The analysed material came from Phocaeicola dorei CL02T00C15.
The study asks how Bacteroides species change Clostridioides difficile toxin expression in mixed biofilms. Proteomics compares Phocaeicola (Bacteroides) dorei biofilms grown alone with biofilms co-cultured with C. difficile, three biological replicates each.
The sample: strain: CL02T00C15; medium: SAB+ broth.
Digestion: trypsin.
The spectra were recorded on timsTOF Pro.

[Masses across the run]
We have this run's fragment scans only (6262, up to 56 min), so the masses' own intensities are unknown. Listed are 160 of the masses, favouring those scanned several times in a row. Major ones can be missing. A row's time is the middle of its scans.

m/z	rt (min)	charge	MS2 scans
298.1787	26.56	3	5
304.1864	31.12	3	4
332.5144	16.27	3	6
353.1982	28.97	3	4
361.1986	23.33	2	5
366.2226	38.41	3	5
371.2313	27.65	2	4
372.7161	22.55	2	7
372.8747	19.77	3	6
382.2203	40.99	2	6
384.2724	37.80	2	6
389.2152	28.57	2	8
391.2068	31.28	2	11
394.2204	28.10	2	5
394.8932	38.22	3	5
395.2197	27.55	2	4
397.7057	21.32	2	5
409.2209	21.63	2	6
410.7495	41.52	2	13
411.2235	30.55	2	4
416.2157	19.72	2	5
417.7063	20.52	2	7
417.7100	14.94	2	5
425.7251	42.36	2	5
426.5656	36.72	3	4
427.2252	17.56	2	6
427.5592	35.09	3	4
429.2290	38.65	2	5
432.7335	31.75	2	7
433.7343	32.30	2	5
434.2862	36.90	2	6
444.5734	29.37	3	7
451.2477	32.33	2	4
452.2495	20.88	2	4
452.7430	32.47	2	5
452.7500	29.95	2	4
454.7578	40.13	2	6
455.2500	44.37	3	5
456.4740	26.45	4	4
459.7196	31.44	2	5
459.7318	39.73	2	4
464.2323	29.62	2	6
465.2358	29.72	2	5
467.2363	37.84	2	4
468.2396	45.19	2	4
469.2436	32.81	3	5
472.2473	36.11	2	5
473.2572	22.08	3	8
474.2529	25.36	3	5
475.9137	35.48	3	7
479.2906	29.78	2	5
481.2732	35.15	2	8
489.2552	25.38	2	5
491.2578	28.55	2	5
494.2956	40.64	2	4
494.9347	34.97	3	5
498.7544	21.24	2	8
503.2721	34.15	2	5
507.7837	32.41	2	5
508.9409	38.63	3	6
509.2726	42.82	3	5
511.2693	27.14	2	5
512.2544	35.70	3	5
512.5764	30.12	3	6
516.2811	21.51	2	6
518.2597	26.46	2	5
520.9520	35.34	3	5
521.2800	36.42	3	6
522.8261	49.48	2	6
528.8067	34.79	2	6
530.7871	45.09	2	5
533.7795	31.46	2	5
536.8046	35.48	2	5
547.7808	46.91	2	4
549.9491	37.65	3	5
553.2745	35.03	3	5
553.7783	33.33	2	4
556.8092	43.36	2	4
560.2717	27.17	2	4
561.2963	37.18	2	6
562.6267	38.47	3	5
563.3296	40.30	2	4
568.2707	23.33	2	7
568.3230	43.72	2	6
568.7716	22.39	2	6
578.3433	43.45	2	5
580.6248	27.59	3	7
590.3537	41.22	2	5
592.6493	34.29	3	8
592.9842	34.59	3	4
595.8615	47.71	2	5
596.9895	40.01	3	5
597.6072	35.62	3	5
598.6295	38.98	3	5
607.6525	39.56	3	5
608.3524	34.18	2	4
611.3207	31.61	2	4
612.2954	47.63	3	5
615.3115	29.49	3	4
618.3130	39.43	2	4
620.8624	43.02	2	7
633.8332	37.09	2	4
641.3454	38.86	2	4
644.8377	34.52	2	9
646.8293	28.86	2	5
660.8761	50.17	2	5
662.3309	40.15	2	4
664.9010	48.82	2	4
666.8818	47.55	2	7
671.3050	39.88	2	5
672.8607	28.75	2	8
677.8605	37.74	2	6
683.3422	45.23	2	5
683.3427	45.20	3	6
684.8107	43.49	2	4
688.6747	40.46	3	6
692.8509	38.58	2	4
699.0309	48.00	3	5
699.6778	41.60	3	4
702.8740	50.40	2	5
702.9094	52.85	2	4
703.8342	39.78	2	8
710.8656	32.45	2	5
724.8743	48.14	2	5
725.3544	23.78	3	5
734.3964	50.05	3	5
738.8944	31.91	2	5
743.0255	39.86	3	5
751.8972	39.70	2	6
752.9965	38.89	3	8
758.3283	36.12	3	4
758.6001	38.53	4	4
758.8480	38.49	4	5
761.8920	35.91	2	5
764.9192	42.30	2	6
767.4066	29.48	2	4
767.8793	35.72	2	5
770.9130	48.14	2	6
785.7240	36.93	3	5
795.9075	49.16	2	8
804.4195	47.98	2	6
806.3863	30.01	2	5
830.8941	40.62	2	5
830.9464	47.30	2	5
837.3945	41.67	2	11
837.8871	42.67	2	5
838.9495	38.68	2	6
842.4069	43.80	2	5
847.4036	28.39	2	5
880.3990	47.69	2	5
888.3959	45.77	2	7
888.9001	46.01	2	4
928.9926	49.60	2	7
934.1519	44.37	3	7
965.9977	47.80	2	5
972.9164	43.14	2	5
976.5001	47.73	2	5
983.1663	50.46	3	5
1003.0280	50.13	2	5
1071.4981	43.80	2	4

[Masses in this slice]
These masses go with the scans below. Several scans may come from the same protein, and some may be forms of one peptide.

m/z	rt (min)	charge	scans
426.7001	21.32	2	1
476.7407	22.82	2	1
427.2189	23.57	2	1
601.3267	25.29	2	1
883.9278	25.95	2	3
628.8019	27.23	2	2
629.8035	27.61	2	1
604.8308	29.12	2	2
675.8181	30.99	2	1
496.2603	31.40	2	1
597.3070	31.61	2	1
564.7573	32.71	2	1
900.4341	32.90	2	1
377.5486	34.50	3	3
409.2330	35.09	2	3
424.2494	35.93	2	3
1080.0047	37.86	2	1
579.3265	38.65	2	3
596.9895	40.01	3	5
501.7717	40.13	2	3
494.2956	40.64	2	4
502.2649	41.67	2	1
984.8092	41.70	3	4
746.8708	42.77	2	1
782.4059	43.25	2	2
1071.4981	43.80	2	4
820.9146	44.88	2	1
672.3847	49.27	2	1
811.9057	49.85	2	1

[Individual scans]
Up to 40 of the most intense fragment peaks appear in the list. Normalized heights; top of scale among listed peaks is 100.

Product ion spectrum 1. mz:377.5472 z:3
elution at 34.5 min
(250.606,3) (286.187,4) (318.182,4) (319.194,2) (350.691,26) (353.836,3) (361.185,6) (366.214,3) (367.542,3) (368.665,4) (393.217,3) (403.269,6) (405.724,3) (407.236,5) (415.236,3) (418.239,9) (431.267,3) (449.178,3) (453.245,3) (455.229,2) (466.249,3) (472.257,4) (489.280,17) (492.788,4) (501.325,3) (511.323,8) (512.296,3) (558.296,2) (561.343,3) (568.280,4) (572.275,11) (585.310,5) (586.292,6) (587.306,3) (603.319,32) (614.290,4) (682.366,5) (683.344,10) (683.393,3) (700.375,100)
What each peak is:
- y3, 418.239
- y4, 489.280
- y5, 603.319
- y6, 700.375
- y6++, 350.691
- y7++, 407.236
- b3, 318.182
- b4, 431.267
- y2-NH3, 286.187
- y4-NH3, 472.257
- y5-H2O, 585.310
- y5-NH3, 586.292
- y6-H2O, 682.366
- y6-NH3, 683.344
- a4, 403.269
Peptide matches:
  FGLIPNADRK (prob. 0.99)
Source protein: FimB/Mfa2 family fimbrial subunit (CE91St7_02460, A0AA37NHA8)

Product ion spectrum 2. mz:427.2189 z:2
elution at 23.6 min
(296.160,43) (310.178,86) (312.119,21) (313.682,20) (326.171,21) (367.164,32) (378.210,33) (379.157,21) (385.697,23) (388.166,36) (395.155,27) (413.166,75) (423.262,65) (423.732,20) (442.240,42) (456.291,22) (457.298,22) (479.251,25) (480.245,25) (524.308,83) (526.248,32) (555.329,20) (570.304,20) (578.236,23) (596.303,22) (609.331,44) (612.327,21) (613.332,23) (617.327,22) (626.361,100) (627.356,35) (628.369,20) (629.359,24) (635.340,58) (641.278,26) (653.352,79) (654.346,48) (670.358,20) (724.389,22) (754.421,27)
What each peak is:
- y2, 310.178
- y3, 423.262
- y4, 524.308
- y5, 653.352
- y6, 724.389
- y5-H2O, 635.340
- b3-H2O, 312.119
- b4-H2O, 413.166
- b5-H2O, 526.248
Peptide matches:
  EAETLYK (prob. 0.99)
Source protein: Membrane protein (CE91St7_08910, A0A076IZC8)

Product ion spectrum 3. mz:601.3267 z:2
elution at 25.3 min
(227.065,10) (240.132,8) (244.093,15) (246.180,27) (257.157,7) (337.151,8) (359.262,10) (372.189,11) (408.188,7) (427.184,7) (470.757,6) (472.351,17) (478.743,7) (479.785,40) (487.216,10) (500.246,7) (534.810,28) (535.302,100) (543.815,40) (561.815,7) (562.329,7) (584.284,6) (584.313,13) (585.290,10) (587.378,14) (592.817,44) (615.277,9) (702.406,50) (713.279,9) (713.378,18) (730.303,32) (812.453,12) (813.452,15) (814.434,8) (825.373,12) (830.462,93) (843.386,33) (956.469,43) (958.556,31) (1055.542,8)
What each peak is:
- y2, 246.180
- y3, 359.262
- y4, 472.351
- y5, 587.378
- y6, 702.406
- y7, 830.462
- y8, 958.556
- y8++, 479.785
- y9++, 543.815
- b2, 244.093
- b3, 372.189
- b4, 500.246
- b5, 615.277
- b6, 730.303
- b7, 843.386
- b8, 956.469
- b8++, 478.743
- b9, 1055.542
- y7-H2O, 812.453
- y9-H2O++, 534.810
- y9-NH3++, 535.302
- b2-NH3, 227.065
- b6-NH3, 713.279
- b7-H2O, 825.373
- prec-NH3++, 592.817
- int KQDD, 487.216
Peptide matches:
  DQKQDDIIVK (prob. 0.99)
Source protein: Biopolymer transporter ExbD (CE91St7_22830, A0A076IW69)

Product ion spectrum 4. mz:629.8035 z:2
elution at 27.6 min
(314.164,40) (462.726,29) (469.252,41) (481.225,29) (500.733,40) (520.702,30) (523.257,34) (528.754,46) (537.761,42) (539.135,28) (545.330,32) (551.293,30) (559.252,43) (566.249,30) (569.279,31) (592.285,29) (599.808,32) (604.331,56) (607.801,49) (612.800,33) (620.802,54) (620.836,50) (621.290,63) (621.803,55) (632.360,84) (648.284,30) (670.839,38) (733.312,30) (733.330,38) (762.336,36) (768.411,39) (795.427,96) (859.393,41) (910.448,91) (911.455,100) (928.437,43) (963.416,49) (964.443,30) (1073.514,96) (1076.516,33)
What each peak is:
- y5, 545.330
- y6, 632.360
- y7, 795.427
- y8, 910.448
- y9, 1073.514
- y9-NH3++, 528.754
- y10-H2O++, 592.285
- prec-H2O++, 620.802
- prec-NH3++, 621.290
- y8 isotope, 911.455
Peptide matches:
  GQYDYSTTPVK (prob. 0.99)
Source protein: RagB/SusD family nutrient uptake outer membrane protein (QNN11_05460, A0AA95KX24)

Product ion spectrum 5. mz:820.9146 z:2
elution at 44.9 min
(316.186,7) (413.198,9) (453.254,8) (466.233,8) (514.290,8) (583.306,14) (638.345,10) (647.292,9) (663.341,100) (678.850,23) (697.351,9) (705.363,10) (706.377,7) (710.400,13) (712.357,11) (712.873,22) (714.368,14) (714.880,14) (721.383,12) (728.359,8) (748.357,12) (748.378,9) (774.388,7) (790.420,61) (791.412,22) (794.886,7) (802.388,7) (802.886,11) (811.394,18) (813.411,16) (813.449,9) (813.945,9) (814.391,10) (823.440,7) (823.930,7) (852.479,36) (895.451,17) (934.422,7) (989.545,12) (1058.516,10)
What each peak is:
- y8, 895.451
- y9, 1058.516
- y12++, 663.341
- y13++, 712.873
- b4, 413.198
- b6, 583.306
- y6-NH3, 706.377
- b7-H2O, 728.359
Peptide matches:
  TDVPGLYGDVQFTTK (prob. 0.90)
Source protein: RagB/SusD family nutrient uptake outer membrane protein (QNN11_05460, A0AA95KX24)

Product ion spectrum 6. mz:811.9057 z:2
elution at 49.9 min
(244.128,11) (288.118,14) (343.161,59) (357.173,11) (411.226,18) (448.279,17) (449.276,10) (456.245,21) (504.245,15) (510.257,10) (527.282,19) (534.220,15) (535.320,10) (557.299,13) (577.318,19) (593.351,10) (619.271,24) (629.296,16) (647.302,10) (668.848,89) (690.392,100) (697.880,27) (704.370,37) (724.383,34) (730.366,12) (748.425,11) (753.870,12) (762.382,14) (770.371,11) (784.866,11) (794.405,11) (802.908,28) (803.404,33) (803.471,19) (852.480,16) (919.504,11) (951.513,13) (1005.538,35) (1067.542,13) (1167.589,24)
What each peak is: -
Peptide matches: no reliable match

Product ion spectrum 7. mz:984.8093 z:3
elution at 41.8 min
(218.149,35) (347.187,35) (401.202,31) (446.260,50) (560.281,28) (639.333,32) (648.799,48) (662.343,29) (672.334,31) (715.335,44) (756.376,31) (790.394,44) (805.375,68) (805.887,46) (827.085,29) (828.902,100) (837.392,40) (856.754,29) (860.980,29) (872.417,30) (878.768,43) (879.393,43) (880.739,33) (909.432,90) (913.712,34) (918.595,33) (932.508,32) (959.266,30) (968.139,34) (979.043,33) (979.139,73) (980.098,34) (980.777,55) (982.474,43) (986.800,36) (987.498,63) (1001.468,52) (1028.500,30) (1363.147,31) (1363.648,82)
What each peak is:
- y2, 218.149
- y3, 347.187
- y4, 446.260
- y6, 662.343
- y7, 790.394
- y11++, 648.799
- y14++, 805.375
- y24++, 1363.147
- b9, 1001.468
- prec-NH3+++, 979.139
- y24++ isotope, 1363.648
Peptide matches:
  NIPAYEQANTQLNQASQQYQSEVEAK (prob. 0.90)
Source protein: Membrane protein (CE91St7_08910, A0A076IZC8)

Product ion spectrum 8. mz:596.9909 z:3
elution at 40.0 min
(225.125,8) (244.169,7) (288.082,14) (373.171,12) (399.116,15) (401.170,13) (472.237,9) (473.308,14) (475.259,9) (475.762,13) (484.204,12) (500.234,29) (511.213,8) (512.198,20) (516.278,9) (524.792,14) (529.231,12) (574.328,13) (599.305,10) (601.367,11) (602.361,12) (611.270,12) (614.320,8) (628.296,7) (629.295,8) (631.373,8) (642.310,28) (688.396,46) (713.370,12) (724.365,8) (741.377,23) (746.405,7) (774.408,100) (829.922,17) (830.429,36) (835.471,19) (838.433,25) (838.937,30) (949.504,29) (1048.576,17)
What each peak is:
- y2, 244.169
- y4, 473.308
- y5, 601.367
- y6, 688.396
- y7, 835.471
- y8, 949.504
- y8++, 475.259
- y9, 1048.576
- y9++, 524.792
- y10++, 574.328
- y14++, 774.408
- y15++, 838.433
- b5, 529.231
- b6, 642.310
- b7, 741.377
- y9-NH3++, 516.278
- y15-NH3++, 829.922
- b2-NH3, 225.125
- b5-H2O, 511.213
- b5-NH3, 512.198
- b7-NH3, 724.365
- int GDD, 288.082
- int GDDL, 401.170
- y15++ isotope, 838.937
Peptide matches:
  LQGDDLVVNFSQTKPK (prob. 0.99)
Source protein: Beta-D-galactosidase (CE91St7_37280, A0A076IMG5)

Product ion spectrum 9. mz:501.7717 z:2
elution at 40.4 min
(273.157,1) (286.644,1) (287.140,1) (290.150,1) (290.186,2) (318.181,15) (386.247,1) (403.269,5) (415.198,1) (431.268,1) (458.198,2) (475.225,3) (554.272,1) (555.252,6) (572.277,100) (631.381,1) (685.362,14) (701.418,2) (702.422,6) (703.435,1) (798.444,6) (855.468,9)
Compared with scan 1, the neutral mass is about 128.09 Da lighter. Shared peaks include that scan's b3 and b4. Moved by the same mass, divided by the ion's charge: that scan's y5 to 475.225 (y4 here), y6 to 572.277 (y5 here), y6++ to 286.644 (y5++ here).
What each peak is:
- y4, 475.225
- y5, 572.277
- y5++, 286.644
- y6, 685.362
- y7, 798.444
- y8, 855.468
- b3, 318.181
- b4, 431.268
- y4-NH3, 458.198
- y5-H2O, 554.272
- y5-NH3, 555.252
- a3, 290.186
- a4, 403.269
Peptide matches:
  FGLIPNADR (prob. 0.99)
Source protein: FimB/Mfa2 family fimbrial subunit (CE91St7_02460, A0AA37NHA8)

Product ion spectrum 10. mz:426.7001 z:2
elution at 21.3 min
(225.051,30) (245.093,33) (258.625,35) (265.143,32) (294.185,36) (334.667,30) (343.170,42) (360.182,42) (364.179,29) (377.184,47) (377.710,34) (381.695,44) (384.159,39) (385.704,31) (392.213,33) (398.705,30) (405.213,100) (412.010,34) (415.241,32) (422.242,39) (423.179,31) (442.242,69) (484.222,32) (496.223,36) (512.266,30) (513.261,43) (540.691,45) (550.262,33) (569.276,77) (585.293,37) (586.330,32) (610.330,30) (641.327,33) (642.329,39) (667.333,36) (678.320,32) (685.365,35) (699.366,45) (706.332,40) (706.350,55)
What each peak is:
- y2, 294.185
- y3, 422.242
- y4, 569.276
- y3-NH3, 405.213
- y6-NH3, 706.332
Peptide matches:
  EGPM[Oxidation]QFK (prob. 0.95)
Source protein: Uncharacterized protein (FSA04_01995, A0A1Y4PU29)

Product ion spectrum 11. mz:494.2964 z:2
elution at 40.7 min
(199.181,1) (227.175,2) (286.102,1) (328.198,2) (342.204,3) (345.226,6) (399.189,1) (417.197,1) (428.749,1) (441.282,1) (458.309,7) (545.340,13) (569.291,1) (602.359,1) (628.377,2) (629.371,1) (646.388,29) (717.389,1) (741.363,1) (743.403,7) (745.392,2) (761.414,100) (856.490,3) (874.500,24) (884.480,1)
What each peak is:
- y3, 345.226
- y4, 458.309
- y5, 545.340
- y6, 646.388
- y7, 761.414
- y8, 874.500
- b2, 227.175
- b3, 342.204
- y3-NH3, 328.198
- y4-NH3, 441.282
- y6-H2O, 628.377
- y7-H2O, 743.403
- y8-H2O, 856.490
- y8-H2O++, 428.749
- a2, 199.181
- int LDTS, 417.197
Peptide matches:
  LLDTSLGLR (prob. 0.99)
Source protein: FimB/Mfa2 family fimbrial subunit (CE91St7_02460, A0AA37NHA8)

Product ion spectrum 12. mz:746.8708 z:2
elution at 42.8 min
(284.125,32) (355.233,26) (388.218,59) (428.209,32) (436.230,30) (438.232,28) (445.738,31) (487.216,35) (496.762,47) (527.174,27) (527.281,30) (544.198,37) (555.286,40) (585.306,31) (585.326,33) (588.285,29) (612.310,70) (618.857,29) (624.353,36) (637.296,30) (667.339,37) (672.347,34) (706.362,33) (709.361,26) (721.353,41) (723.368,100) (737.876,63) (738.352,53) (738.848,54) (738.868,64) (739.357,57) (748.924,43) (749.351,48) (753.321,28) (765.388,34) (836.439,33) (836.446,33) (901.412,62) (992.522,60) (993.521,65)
What each peak is:
- y4, 388.218
- y7, 723.368
- y8, 836.446
- b6, 544.198
- y14-H2O++, 709.361
- b6-NH3, 527.174
- prec-H2O++, 737.876
- prec-NH3++, 738.352
- prec-NH3++ isotope, 738.848
- prec-NH3++ 2nd isotope, 739.357
Peptide matches:
  GDGNEALLSFTPGSK (prob. 0.90)
Source protein: RagB/SusD family nutrient uptake outer membrane protein (QNN11_05460, A0AA95KX24)

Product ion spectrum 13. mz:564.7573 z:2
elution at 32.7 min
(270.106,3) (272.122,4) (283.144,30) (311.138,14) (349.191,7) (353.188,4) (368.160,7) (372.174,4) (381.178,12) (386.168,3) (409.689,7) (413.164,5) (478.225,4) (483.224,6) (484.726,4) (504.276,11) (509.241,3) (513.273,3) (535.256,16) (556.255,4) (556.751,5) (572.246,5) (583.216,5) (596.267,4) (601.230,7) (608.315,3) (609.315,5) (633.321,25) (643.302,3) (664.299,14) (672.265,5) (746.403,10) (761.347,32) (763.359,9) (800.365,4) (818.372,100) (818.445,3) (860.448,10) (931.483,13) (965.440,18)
What each peak is:
- y3, 349.191
- y5, 535.256
- y6, 664.299
- y7, 761.347
- y7++, 381.178
- y8, 818.372
- y8++, 409.689
- y9, 965.440
- y9++, 483.224
- b2, 311.138
- b3, 368.160
- y7-H2O++, 372.174
- y8-H2O, 800.365
- a2, 283.144
- int PEGE, 413.164
Peptide matches:
  YFGPEGEMAK (prob. 0.99)
Source protein: Membrane protein (CE91St7_08910, A0A076IZC8)

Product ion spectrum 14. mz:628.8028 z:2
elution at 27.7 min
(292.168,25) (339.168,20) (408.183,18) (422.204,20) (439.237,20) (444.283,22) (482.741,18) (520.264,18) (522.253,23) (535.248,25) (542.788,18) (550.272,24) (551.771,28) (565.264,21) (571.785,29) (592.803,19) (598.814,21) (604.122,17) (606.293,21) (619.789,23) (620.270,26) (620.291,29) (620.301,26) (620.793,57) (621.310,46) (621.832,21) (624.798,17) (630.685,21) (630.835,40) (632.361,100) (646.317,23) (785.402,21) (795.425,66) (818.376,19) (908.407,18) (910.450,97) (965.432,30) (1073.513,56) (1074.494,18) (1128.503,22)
Compared with scan 13, this peptide measures about 128.09 Da heavier. The peaks in common include that scan's y5, y8 and y9. Shifted by that mass: scan 13's b2 to 439.237 (b3 here).
What each peak is:
- y5, 535.248
- y8, 818.376
- y9, 965.432
- y10, 1128.503
- b2, 292.168
- b3, 439.237
- b8, 908.407
- b3-NH3, 422.204
- prec-H2O++, 619.789
- prec-NH3++, 620.291
Peptide matches:
  KYFGPEGEMAK (prob. 0.99)
Source protein: Membrane protein (CE91St7_08910, A0A076IZC8)

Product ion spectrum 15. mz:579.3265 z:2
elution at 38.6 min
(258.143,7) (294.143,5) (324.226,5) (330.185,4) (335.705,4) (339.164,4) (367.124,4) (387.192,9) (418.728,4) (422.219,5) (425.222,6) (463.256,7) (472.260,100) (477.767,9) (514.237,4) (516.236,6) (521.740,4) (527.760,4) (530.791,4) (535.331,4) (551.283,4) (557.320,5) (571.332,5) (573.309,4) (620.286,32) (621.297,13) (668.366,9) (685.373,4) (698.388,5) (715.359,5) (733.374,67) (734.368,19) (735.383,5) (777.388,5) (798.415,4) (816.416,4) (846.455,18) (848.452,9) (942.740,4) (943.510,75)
What each peak is:
- y5, 620.286
- y6, 733.374
- y7, 846.455
- y8, 943.510
- y8++, 472.260
- y2-H2O, 258.143
- y3-H2O, 387.192
- y4-NH3, 516.236
- y6-H2O, 715.359
- y8-H2O++, 463.256
- int LPI, 324.226
- int PILSQE, 668.366
Peptide matches:
  TLPILSQEEK (prob. 0.90)
Source protein: Uncharacterized protein (FSA04_01995, A0A1Y4PU29)

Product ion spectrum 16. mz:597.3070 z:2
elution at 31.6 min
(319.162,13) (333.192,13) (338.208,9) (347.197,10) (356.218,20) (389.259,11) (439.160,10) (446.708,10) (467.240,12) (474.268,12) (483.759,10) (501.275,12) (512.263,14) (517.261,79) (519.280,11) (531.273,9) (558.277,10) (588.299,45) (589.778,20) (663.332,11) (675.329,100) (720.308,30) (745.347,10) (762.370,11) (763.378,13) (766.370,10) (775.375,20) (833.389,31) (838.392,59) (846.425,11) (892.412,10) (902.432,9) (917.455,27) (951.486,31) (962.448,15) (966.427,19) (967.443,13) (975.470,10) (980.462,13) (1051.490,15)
What each peak is:
- y3, 319.162
- y5, 517.261
- y6, 588.299
- y7, 675.329
- y8, 838.392
- y9, 951.486
- b3, 356.218
- b4, 519.280
- y9-H2O++, 467.240
- b3-H2O, 338.208
- b4-H2O, 501.275
Peptide matches:
  EILYSAPTN[Deamidated]GK (prob. 0.95)
Source protein: Uncharacterized protein (FSA04_01995, A0A1Y4PU29)

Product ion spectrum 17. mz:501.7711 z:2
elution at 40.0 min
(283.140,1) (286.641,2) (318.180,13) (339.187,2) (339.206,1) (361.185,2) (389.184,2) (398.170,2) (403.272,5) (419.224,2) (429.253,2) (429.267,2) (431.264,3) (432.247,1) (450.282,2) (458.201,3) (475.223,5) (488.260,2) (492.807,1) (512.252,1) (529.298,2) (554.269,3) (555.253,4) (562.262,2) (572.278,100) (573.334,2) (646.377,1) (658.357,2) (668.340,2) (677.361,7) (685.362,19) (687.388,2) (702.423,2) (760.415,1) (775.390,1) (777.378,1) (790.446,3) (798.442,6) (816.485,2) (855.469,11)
The same precursor as scan 9 and at about the same time. The peaks in common include that scan's b3, b4, y4, y5, y5++, y6, y7 and y8.
What each peak is:
- y3, 361.185
- y4, 475.223
- y5, 572.278
- y5++, 286.641
- y6, 685.362
- y7, 798.442
- y8, 855.469
- b3, 318.180
- b4, 431.264
- y4-NH3, 458.201
- y5-H2O, 554.269
- y5-NH3, 555.253
- y6-NH3, 668.340
- y8-H2O++, 419.224
- a4, 403.272
- int PNA, 283.140
Peptide matches:
  FGLIPNADR (prob. 0.99)
Source protein: FimB/Mfa2 family fimbrial subunit (CE91St7_02460, A0AA37NHA8)

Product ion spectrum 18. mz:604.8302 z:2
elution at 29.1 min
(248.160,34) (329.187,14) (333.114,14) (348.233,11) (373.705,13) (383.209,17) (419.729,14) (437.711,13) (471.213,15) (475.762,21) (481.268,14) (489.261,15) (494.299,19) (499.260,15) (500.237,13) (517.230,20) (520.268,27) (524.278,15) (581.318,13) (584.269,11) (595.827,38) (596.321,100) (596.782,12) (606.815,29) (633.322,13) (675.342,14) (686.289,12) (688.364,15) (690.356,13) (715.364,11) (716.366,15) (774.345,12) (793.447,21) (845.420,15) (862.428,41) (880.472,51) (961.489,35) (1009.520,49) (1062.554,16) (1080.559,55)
What each peak is:
- y2, 248.160
- y4, 494.299
- y7, 793.447
- y8, 880.472
- y9, 1009.520
- y10, 1080.559
- b3, 329.187
- b7, 715.364
- b8, 862.428
- b9, 961.489
- b10, 1062.554
- b6-H2O, 584.269
- b8-NH3, 845.420
- prec-H2O++, 595.827
- prec-NH3++, 596.321
Peptide matches:
  KAESGELFVTK (prob. 0.99)
Source protein: Large ribosomal subunit protein uL22 (rplV, A0A076IZ53)

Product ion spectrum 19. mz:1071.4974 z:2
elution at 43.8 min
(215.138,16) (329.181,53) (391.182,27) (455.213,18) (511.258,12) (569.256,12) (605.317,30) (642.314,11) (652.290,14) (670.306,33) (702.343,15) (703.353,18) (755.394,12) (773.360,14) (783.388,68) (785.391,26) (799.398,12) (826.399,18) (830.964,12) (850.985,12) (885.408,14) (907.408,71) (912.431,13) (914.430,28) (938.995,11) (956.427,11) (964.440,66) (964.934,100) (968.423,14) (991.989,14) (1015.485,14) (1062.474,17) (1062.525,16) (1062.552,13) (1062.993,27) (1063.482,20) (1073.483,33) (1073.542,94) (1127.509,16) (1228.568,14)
What each peak is:
- y3, 391.182
- y5, 605.317
- y8, 912.431
- y10, 1127.509
- y11, 1228.568
- y16++, 907.408
- y17++, 964.440
- b2, 215.138
- b3, 329.181
- b6, 670.306
- b7, 783.388
- b8, 914.430
- b9, 1015.485
- b6-H2O, 652.290
- a6, 642.314
- a7, 755.394
- prec-H2O++, 1062.474
- prec-NH3++, 1062.993
- int PDEI, 455.213
- y17++ isotope, 964.934
Peptide matches:
  TINPDEIMTTNSGYTLDEK (prob. 0.99)
Source protein: Uncharacterized protein (FSA04_01995, A0A1Y4PU29)

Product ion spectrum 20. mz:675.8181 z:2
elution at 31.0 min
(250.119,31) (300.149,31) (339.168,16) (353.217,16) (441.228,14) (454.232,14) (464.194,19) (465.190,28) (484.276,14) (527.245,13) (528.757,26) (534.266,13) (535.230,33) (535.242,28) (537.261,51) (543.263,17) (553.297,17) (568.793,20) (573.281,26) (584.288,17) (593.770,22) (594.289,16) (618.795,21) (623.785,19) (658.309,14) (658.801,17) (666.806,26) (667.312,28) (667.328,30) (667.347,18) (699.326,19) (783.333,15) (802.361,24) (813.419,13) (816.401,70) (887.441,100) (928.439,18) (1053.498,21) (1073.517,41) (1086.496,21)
What each peak is:
- y5, 573.281
- y8, 816.401
- y9, 887.441
- y10, 1073.517
- y10++, 537.261
- y11++, 618.795
- b3, 464.194
- b4, 535.230
- a2, 250.119
- prec-H2O++, 666.806
- prec-H2O++ isotope, 667.312
Peptide matches:
  NYWAGSVHSAMK (prob. 0.90)
Source protein: Uncharacterized protein (FSA04_01995, A0A1Y4PU29)

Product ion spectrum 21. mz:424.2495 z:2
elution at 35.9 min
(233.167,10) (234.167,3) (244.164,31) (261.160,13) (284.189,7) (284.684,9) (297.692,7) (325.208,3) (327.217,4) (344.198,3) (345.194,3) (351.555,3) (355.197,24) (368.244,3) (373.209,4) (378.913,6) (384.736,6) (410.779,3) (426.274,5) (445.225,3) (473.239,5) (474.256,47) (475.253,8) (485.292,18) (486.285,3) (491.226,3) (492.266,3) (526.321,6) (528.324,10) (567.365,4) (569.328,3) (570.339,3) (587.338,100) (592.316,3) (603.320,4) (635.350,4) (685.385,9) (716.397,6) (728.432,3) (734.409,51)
What each peak is:
- y2, 244.164
- y3, 373.209
- y4, 474.256
- y5, 587.338
- y6, 734.409
- b2, 261.160
- y3-H2O, 355.197
- y5-H2O, 569.328
- y6-H2O, 716.397
- a2, 233.167
Peptide matches:
  LFITEPK (prob. 0.99)
Source protein: Uncharacterized protein (FSA04_01995, A0A1Y4PU29)

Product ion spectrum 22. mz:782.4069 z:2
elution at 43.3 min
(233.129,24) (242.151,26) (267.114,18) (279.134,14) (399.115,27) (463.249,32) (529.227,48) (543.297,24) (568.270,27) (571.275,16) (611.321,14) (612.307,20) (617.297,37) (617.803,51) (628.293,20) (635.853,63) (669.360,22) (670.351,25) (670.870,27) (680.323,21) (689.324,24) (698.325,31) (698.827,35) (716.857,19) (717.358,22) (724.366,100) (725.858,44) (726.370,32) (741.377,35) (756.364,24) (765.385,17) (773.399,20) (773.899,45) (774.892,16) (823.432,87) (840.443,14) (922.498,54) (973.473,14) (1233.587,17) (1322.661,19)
Compared with scan 8, this peptide measures about 225.15 Da lighter. Recurring here: that scan's b5 and b7. Moved by the same mass, divided by the ion's charge: that scan's y6 to 463.249 (y4 here), y8 to 724.366 (y6 here), y9 to 823.432 (y7 here), y15++ to 725.858 (y13++ here).
What each peak is:
- y4, 463.249
- y6, 724.366
- y7, 823.432
- y8, 922.498
- y12, 1322.661
- y13++, 725.858
- b2, 242.151
- b5, 529.227
- b7, 741.377
- b8, 840.443
- y13-H2O++, 716.857
- y13-NH3++, 717.358
- prec-H2O++, 773.399
- prec-NH3++, 773.899
Peptide matches:
  LQGDDLVVNFSQTK (prob. 0.99)
Source protein: Beta-D-galactosidase (CE91St7_37280, A0A076IMG5)

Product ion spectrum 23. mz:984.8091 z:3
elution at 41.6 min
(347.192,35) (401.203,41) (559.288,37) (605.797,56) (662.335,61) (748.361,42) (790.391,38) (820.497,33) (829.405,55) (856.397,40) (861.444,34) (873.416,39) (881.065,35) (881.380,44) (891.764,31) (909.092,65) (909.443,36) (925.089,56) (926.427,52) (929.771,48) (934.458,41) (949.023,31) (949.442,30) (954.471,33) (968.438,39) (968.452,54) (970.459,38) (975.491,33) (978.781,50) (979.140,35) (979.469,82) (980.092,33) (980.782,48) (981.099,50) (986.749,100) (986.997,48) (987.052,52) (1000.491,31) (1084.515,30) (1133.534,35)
The same precursor as scan 7 and at about the same time. The peaks in common include scan 7's y3, y6 and y7.
What each peak is:
- y3, 347.192
- y6, 662.335
- y7, 790.391
- y13++, 748.361
- y24+++, 909.092
- b5, 559.288
- b10-H2O, 1084.515
Peptide matches:
  NIPAYEQANTQLNQASQQYQSEVEAK (prob. 0.60)
Source protein: Membrane protein (CE91St7_08910, A0A076IZC8), if the peptide is right

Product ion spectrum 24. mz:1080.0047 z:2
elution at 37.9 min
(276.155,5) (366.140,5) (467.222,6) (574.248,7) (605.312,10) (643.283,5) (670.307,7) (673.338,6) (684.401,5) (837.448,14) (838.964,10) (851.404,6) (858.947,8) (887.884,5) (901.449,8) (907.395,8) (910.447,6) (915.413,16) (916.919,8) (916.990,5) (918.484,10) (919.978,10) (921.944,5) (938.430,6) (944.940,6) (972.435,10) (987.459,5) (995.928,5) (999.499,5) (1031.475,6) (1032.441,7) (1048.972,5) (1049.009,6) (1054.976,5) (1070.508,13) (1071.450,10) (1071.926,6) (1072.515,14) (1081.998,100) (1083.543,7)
What each peak is:
- y2, 276.155
- y5, 605.312
- y16++, 915.413
- y17++, 972.435
- b6, 670.307
- b9, 1031.475
Peptide matches:
  TINPDEIM[Oxidation]TTNSGYTLDEK at M+1 (prob. 0.80)
Source protein: Uncharacterized protein (FSA04_01995, A0A1Y4PU29), if the peptide is right

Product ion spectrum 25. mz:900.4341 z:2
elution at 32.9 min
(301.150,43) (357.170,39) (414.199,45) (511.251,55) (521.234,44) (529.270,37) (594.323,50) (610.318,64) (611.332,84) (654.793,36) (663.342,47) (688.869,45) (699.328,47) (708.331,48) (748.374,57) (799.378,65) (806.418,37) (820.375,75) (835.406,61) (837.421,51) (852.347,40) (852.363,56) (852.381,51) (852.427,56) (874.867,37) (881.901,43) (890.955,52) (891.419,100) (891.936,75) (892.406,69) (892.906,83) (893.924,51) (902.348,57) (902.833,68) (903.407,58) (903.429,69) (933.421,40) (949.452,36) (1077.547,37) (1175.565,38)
What each peak is:
- y7, 820.375
- y8, 891.419
- b7, 852.427
- b7-NH3, 835.406
- b8-NH3, 892.406
Peptide matches:
  AKDNYFLGATTNEEAR (prob. 0.60)
Source protein: Glycoside hydrolase family 97 protein (E1J06_23285, A0AAX2R0H9), if the peptide is right

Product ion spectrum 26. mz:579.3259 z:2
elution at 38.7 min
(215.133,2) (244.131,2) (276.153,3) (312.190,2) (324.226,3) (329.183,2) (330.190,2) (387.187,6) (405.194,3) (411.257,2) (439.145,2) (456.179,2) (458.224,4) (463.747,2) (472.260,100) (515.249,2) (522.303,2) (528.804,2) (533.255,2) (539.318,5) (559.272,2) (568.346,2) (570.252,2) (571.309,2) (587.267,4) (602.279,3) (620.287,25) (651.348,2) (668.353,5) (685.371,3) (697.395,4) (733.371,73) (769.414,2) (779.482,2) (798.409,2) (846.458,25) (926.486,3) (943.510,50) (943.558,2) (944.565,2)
The same precursor as scan 15 and at about the same time. Recurring here: that scan's y5, y6, y7, y8 and y8++.
What each peak is:
- y2, 276.153
- y3, 405.194
- y4, 533.255
- y5, 620.287
- y6, 733.371
- y7, 846.458
- y8, 943.510
- y8++, 472.260
- y9++, 528.804
- b3, 312.190
- y3-H2O, 387.187
- y4-H2O, 515.249
- y5-H2O, 602.279
- y8-NH3, 926.486
- y8-NH3++, 463.747
- int LPI, 324.226
- int LSQ, 329.183
- int PILS, 411.257
- int LSQE, 458.224
- int PILSQ, 539.318
Peptide matches:
  TLPILSQEEK (prob. 0.99)
Source protein: Uncharacterized protein (FSA04_01995, A0A1Y4PU29)

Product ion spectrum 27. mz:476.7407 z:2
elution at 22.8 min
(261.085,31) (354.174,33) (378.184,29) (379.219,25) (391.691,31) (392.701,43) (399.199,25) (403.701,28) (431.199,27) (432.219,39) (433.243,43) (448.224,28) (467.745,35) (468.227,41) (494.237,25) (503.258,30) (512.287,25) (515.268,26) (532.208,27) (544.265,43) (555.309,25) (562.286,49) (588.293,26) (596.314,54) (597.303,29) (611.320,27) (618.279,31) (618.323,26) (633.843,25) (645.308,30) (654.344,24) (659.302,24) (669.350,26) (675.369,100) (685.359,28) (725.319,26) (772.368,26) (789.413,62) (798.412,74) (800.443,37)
What each peak is:
- y4, 433.243
- y5, 562.286
- y6, 675.369
- y7, 789.413
- y5-H2O, 544.265
- b2-NH3, 261.085
- prec-NH3++, 468.227
Peptide matches:
  YNIETQGK (prob. 0.99)
Source protein: Bifunctional protein FolD (folD, A0A0K2HIZ6)

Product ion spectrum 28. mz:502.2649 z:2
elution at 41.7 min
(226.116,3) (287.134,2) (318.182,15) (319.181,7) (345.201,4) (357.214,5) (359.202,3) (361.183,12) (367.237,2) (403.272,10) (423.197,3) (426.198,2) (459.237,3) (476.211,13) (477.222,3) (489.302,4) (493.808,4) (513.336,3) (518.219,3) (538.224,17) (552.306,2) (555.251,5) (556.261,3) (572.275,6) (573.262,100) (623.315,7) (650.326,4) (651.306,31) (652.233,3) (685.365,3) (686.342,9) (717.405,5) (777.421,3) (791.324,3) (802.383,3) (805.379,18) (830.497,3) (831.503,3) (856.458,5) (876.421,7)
Against scan 9, this peptide measures about 0.99 Da heavier. Shared peaks include that scan's b3. Moved by the same mass, divided by the ion's charge: scan 9's y4 to 476.211, y5 to 573.262, y5++ to 287.134, y6 to 686.342, y8 to 856.458.
What each peak is:
- y3, 361.183
- y4, 476.211
- y5, 573.262
- y5++, 287.134
- y6, 686.342
- y8, 856.458
- b3, 318.182
- y5-H2O, 555.251
Peptide matches:
  FGLIPN[Deamidated]ADR (prob. 0.99)
Source protein: FimB/Mfa2 family fimbrial subunit (CE91St7_02460, A0AA37NHA8)

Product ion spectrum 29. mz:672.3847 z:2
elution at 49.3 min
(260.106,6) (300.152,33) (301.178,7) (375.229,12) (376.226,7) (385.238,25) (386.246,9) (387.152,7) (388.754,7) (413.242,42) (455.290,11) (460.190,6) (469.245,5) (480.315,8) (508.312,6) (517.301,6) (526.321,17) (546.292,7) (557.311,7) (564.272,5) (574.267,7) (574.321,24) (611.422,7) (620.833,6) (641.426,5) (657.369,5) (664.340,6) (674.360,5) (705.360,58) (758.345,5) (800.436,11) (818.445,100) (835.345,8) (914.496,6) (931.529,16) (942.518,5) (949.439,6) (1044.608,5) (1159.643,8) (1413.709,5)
What each peak is:
- y3, 375.229
- y5, 574.321
- y6, 705.360
- y7, 818.445
- y8, 931.529
- y9, 1044.608
- y10, 1159.643
- b3, 300.152
- b4, 413.242
- b5, 526.321
- y7-H2O, 800.436
- y8-NH3, 914.496
- b5-H2O, 508.312
- int MQ, 260.106
- int DLIL, 455.290
- int MQAE, 460.190
Peptide matches:
  LADLILMQAEVK (prob. 0.99)
Source protein: RagB/SusD family nutrient uptake outer membrane protein (QNN11_05460, A0AA95KX24)

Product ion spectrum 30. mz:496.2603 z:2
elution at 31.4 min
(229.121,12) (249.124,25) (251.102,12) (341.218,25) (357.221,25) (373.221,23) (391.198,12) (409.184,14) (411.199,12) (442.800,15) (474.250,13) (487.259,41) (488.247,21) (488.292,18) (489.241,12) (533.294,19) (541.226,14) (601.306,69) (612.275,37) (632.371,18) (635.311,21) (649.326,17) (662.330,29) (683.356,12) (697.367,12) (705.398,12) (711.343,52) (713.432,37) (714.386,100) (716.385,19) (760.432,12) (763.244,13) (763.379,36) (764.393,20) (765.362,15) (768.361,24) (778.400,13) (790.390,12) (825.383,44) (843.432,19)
What each peak is: -
Peptide matches: not identified

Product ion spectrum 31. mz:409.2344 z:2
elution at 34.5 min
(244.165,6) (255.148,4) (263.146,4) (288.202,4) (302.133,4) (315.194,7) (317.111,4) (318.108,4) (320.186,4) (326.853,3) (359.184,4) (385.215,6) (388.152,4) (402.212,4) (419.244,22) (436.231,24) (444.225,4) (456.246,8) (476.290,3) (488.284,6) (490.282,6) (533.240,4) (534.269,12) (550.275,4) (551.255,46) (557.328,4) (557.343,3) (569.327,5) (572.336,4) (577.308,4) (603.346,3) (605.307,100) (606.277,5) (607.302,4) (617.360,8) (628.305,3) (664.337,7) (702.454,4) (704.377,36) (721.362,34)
What each peak is:
- y2, 288.202
- y3, 419.244
- y4, 534.269
- y5, 605.307
- y6, 704.377
- y3-NH3, 402.212
Peptide matches:
  LVADMIR (prob. 0.99)
Source protein: Large ribosomal subunit protein uL22 (rplV, A0A076IZ53)

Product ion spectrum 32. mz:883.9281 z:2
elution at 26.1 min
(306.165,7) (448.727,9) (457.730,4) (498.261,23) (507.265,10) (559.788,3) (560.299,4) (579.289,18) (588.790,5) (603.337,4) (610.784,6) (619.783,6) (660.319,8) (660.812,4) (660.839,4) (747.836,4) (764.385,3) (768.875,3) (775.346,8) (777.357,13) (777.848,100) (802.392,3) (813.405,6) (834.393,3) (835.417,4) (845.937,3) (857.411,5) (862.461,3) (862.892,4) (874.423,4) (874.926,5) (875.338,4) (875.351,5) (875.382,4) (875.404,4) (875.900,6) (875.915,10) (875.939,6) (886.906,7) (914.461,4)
What each peak is:
- y9, 775.346
- y10, 874.423
- y17++, 777.848
- y18++, 834.393
- prec-H2O++, 874.926
- prec-NH3++, 875.404
- prec-NH3++ isotope, 875.900
Peptide matches:
  VLPPDQAN[Deamidated]GVGGGNNSGGR (prob. 0.50)
Source protein: Protein BatD (CE91St7_37010, A0AA37KMF0), if the peptide is right

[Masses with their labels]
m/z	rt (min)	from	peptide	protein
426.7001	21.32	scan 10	EGPM[Oxidation]QFK	Uncharacterized protein (A0A1Y4PU29)
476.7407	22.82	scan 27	YNIETQGK	folD
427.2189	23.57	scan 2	EAETLYK	Membrane protein (A0A076IZC8)
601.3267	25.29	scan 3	DQKQDDIIVK	Biopolymer transporter ExbD (A0A076IW69)
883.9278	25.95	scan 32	VLPPDQAN[Deamidated]GVGGGNNSGGR (uncertain)	Protein BatD (A0AA37KMF0), if the peptide is right
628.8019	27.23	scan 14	KYFGPEGEMAK	Membrane protein (A0A076IZC8)
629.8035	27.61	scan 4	GQYDYSTTPVK	RagB/SusD family nutrient uptake outer membrane protein (A0AA95KX24)
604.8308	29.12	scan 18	KAESGELFVTK	rplV
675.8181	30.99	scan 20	NYWAGSVHSAMK	Uncharacterized protein (A0A1Y4PU29)
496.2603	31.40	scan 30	unknown	-
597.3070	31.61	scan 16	EILYSAPTN[Deamidated]GK	Uncharacterized protein (A0A1Y4PU29)
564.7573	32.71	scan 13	YFGPEGEMAK	Membrane protein (A0A076IZC8)
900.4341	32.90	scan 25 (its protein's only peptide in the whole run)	AKDNYFLGATTNEEAR (uncertain)	Glycoside hydrolase family 97 protein (A0AAX2R0H9), if the peptide is right (rests on one peptide)
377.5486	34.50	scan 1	FGLIPNADRK	FimB/Mfa2 family fimbrial subunit (A0AA37NHA8)
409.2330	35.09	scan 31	LVADMIR	rplV
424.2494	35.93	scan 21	LFITEPK	Uncharacterized protein (A0A1Y4PU29)
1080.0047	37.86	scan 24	TINPDEIM[Oxidation]TTNSGYTLDEK at M+1 (uncertain)	Uncharacterized protein (A0A1Y4PU29), if the peptide is right
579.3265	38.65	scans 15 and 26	TLPILSQEEK	Uncharacterized protein (A0A1Y4PU29)
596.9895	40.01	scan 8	LQGDDLVVNFSQTKPK	Beta-D-galactosidase (A0A076IMG5)
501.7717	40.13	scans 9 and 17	FGLIPNADR	FimB/Mfa2 family fimbrial subunit (A0AA37NHA8)
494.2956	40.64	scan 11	LLDTSLGLR	FimB/Mfa2 family fimbrial subunit (A0AA37NHA8)
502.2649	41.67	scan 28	FGLIPN[Deamidated]ADR	FimB/Mfa2 family fimbrial subunit (A0AA37NHA8)
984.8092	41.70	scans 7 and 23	NIPAYEQANTQLNQASQQYQSEVEAK	Membrane protein (A0A076IZC8)
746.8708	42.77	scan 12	GDGNEALLSFTPGSK	RagB/SusD family nutrient uptake outer membrane protein (A0AA95KX24)
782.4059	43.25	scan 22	LQGDDLVVNFSQTK	Beta-D-galactosidase (A0A076IMG5)
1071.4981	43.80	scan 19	TINPDEIMTTNSGYTLDEK	Uncharacterized protein (A0A1Y4PU29)
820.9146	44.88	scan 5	TDVPGLYGDVQFTTK	RagB/SusD family nutrient uptake outer membrane protein (A0AA95KX24)
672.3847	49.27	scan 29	LADLILMQAEVK	RagB/SusD family nutrient uptake outer membrane protein (A0AA95KX24)
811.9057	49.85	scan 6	unknown	-

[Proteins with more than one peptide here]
- Scans 1, 9, 11, 17 and 28: 3 peptides of FimB/Mfa2 family fimbrial subunit (CE91St7_02460, A0AA37NHA8). These scans cover residues 134-142 and 227-236 of its 318 residues.
- Scans 2, 7, 13 and 14: 4 peptides of Membrane protein (CE91St7_08910, A0A076IZC8). These scans cover residues 34-59, 62-68 and 102-112 of its 171 residues. Scan 23 may belong here too.
- Scans 4, 5, 12 and 29: 4 peptides of RagB/SusD family nutrient uptake outer membrane protein (QNN11_05460, A0AA95KX24). These scans cover residues 236-250, 390-404, 439-450 and 577-587 of its 678 residues.
- Scans 8 and 22: 2 peptides of Beta-D-galactosidase (CE91St7_37280, A0A076IMG5). These scans cover residues 41-56 of its 146 residues.
- Scans 10, 15, 16, 19, 20, 21 and 26: 6 peptides of Uncharacterized protein (FSA04_01995, A0A1Y4PU29). These scans cover residues 47-53, 62-68, 94-112, 120-129, 159-169 and 177-188 of its 191 residues. Scan 24 may belong here too.
- Scans 18 and 31: 2 peptides of Large ribosomal subunit protein uL22 (rplV, A0A076IZ53). These scans cover residues 36-42 and 82-92 of its 136 residues.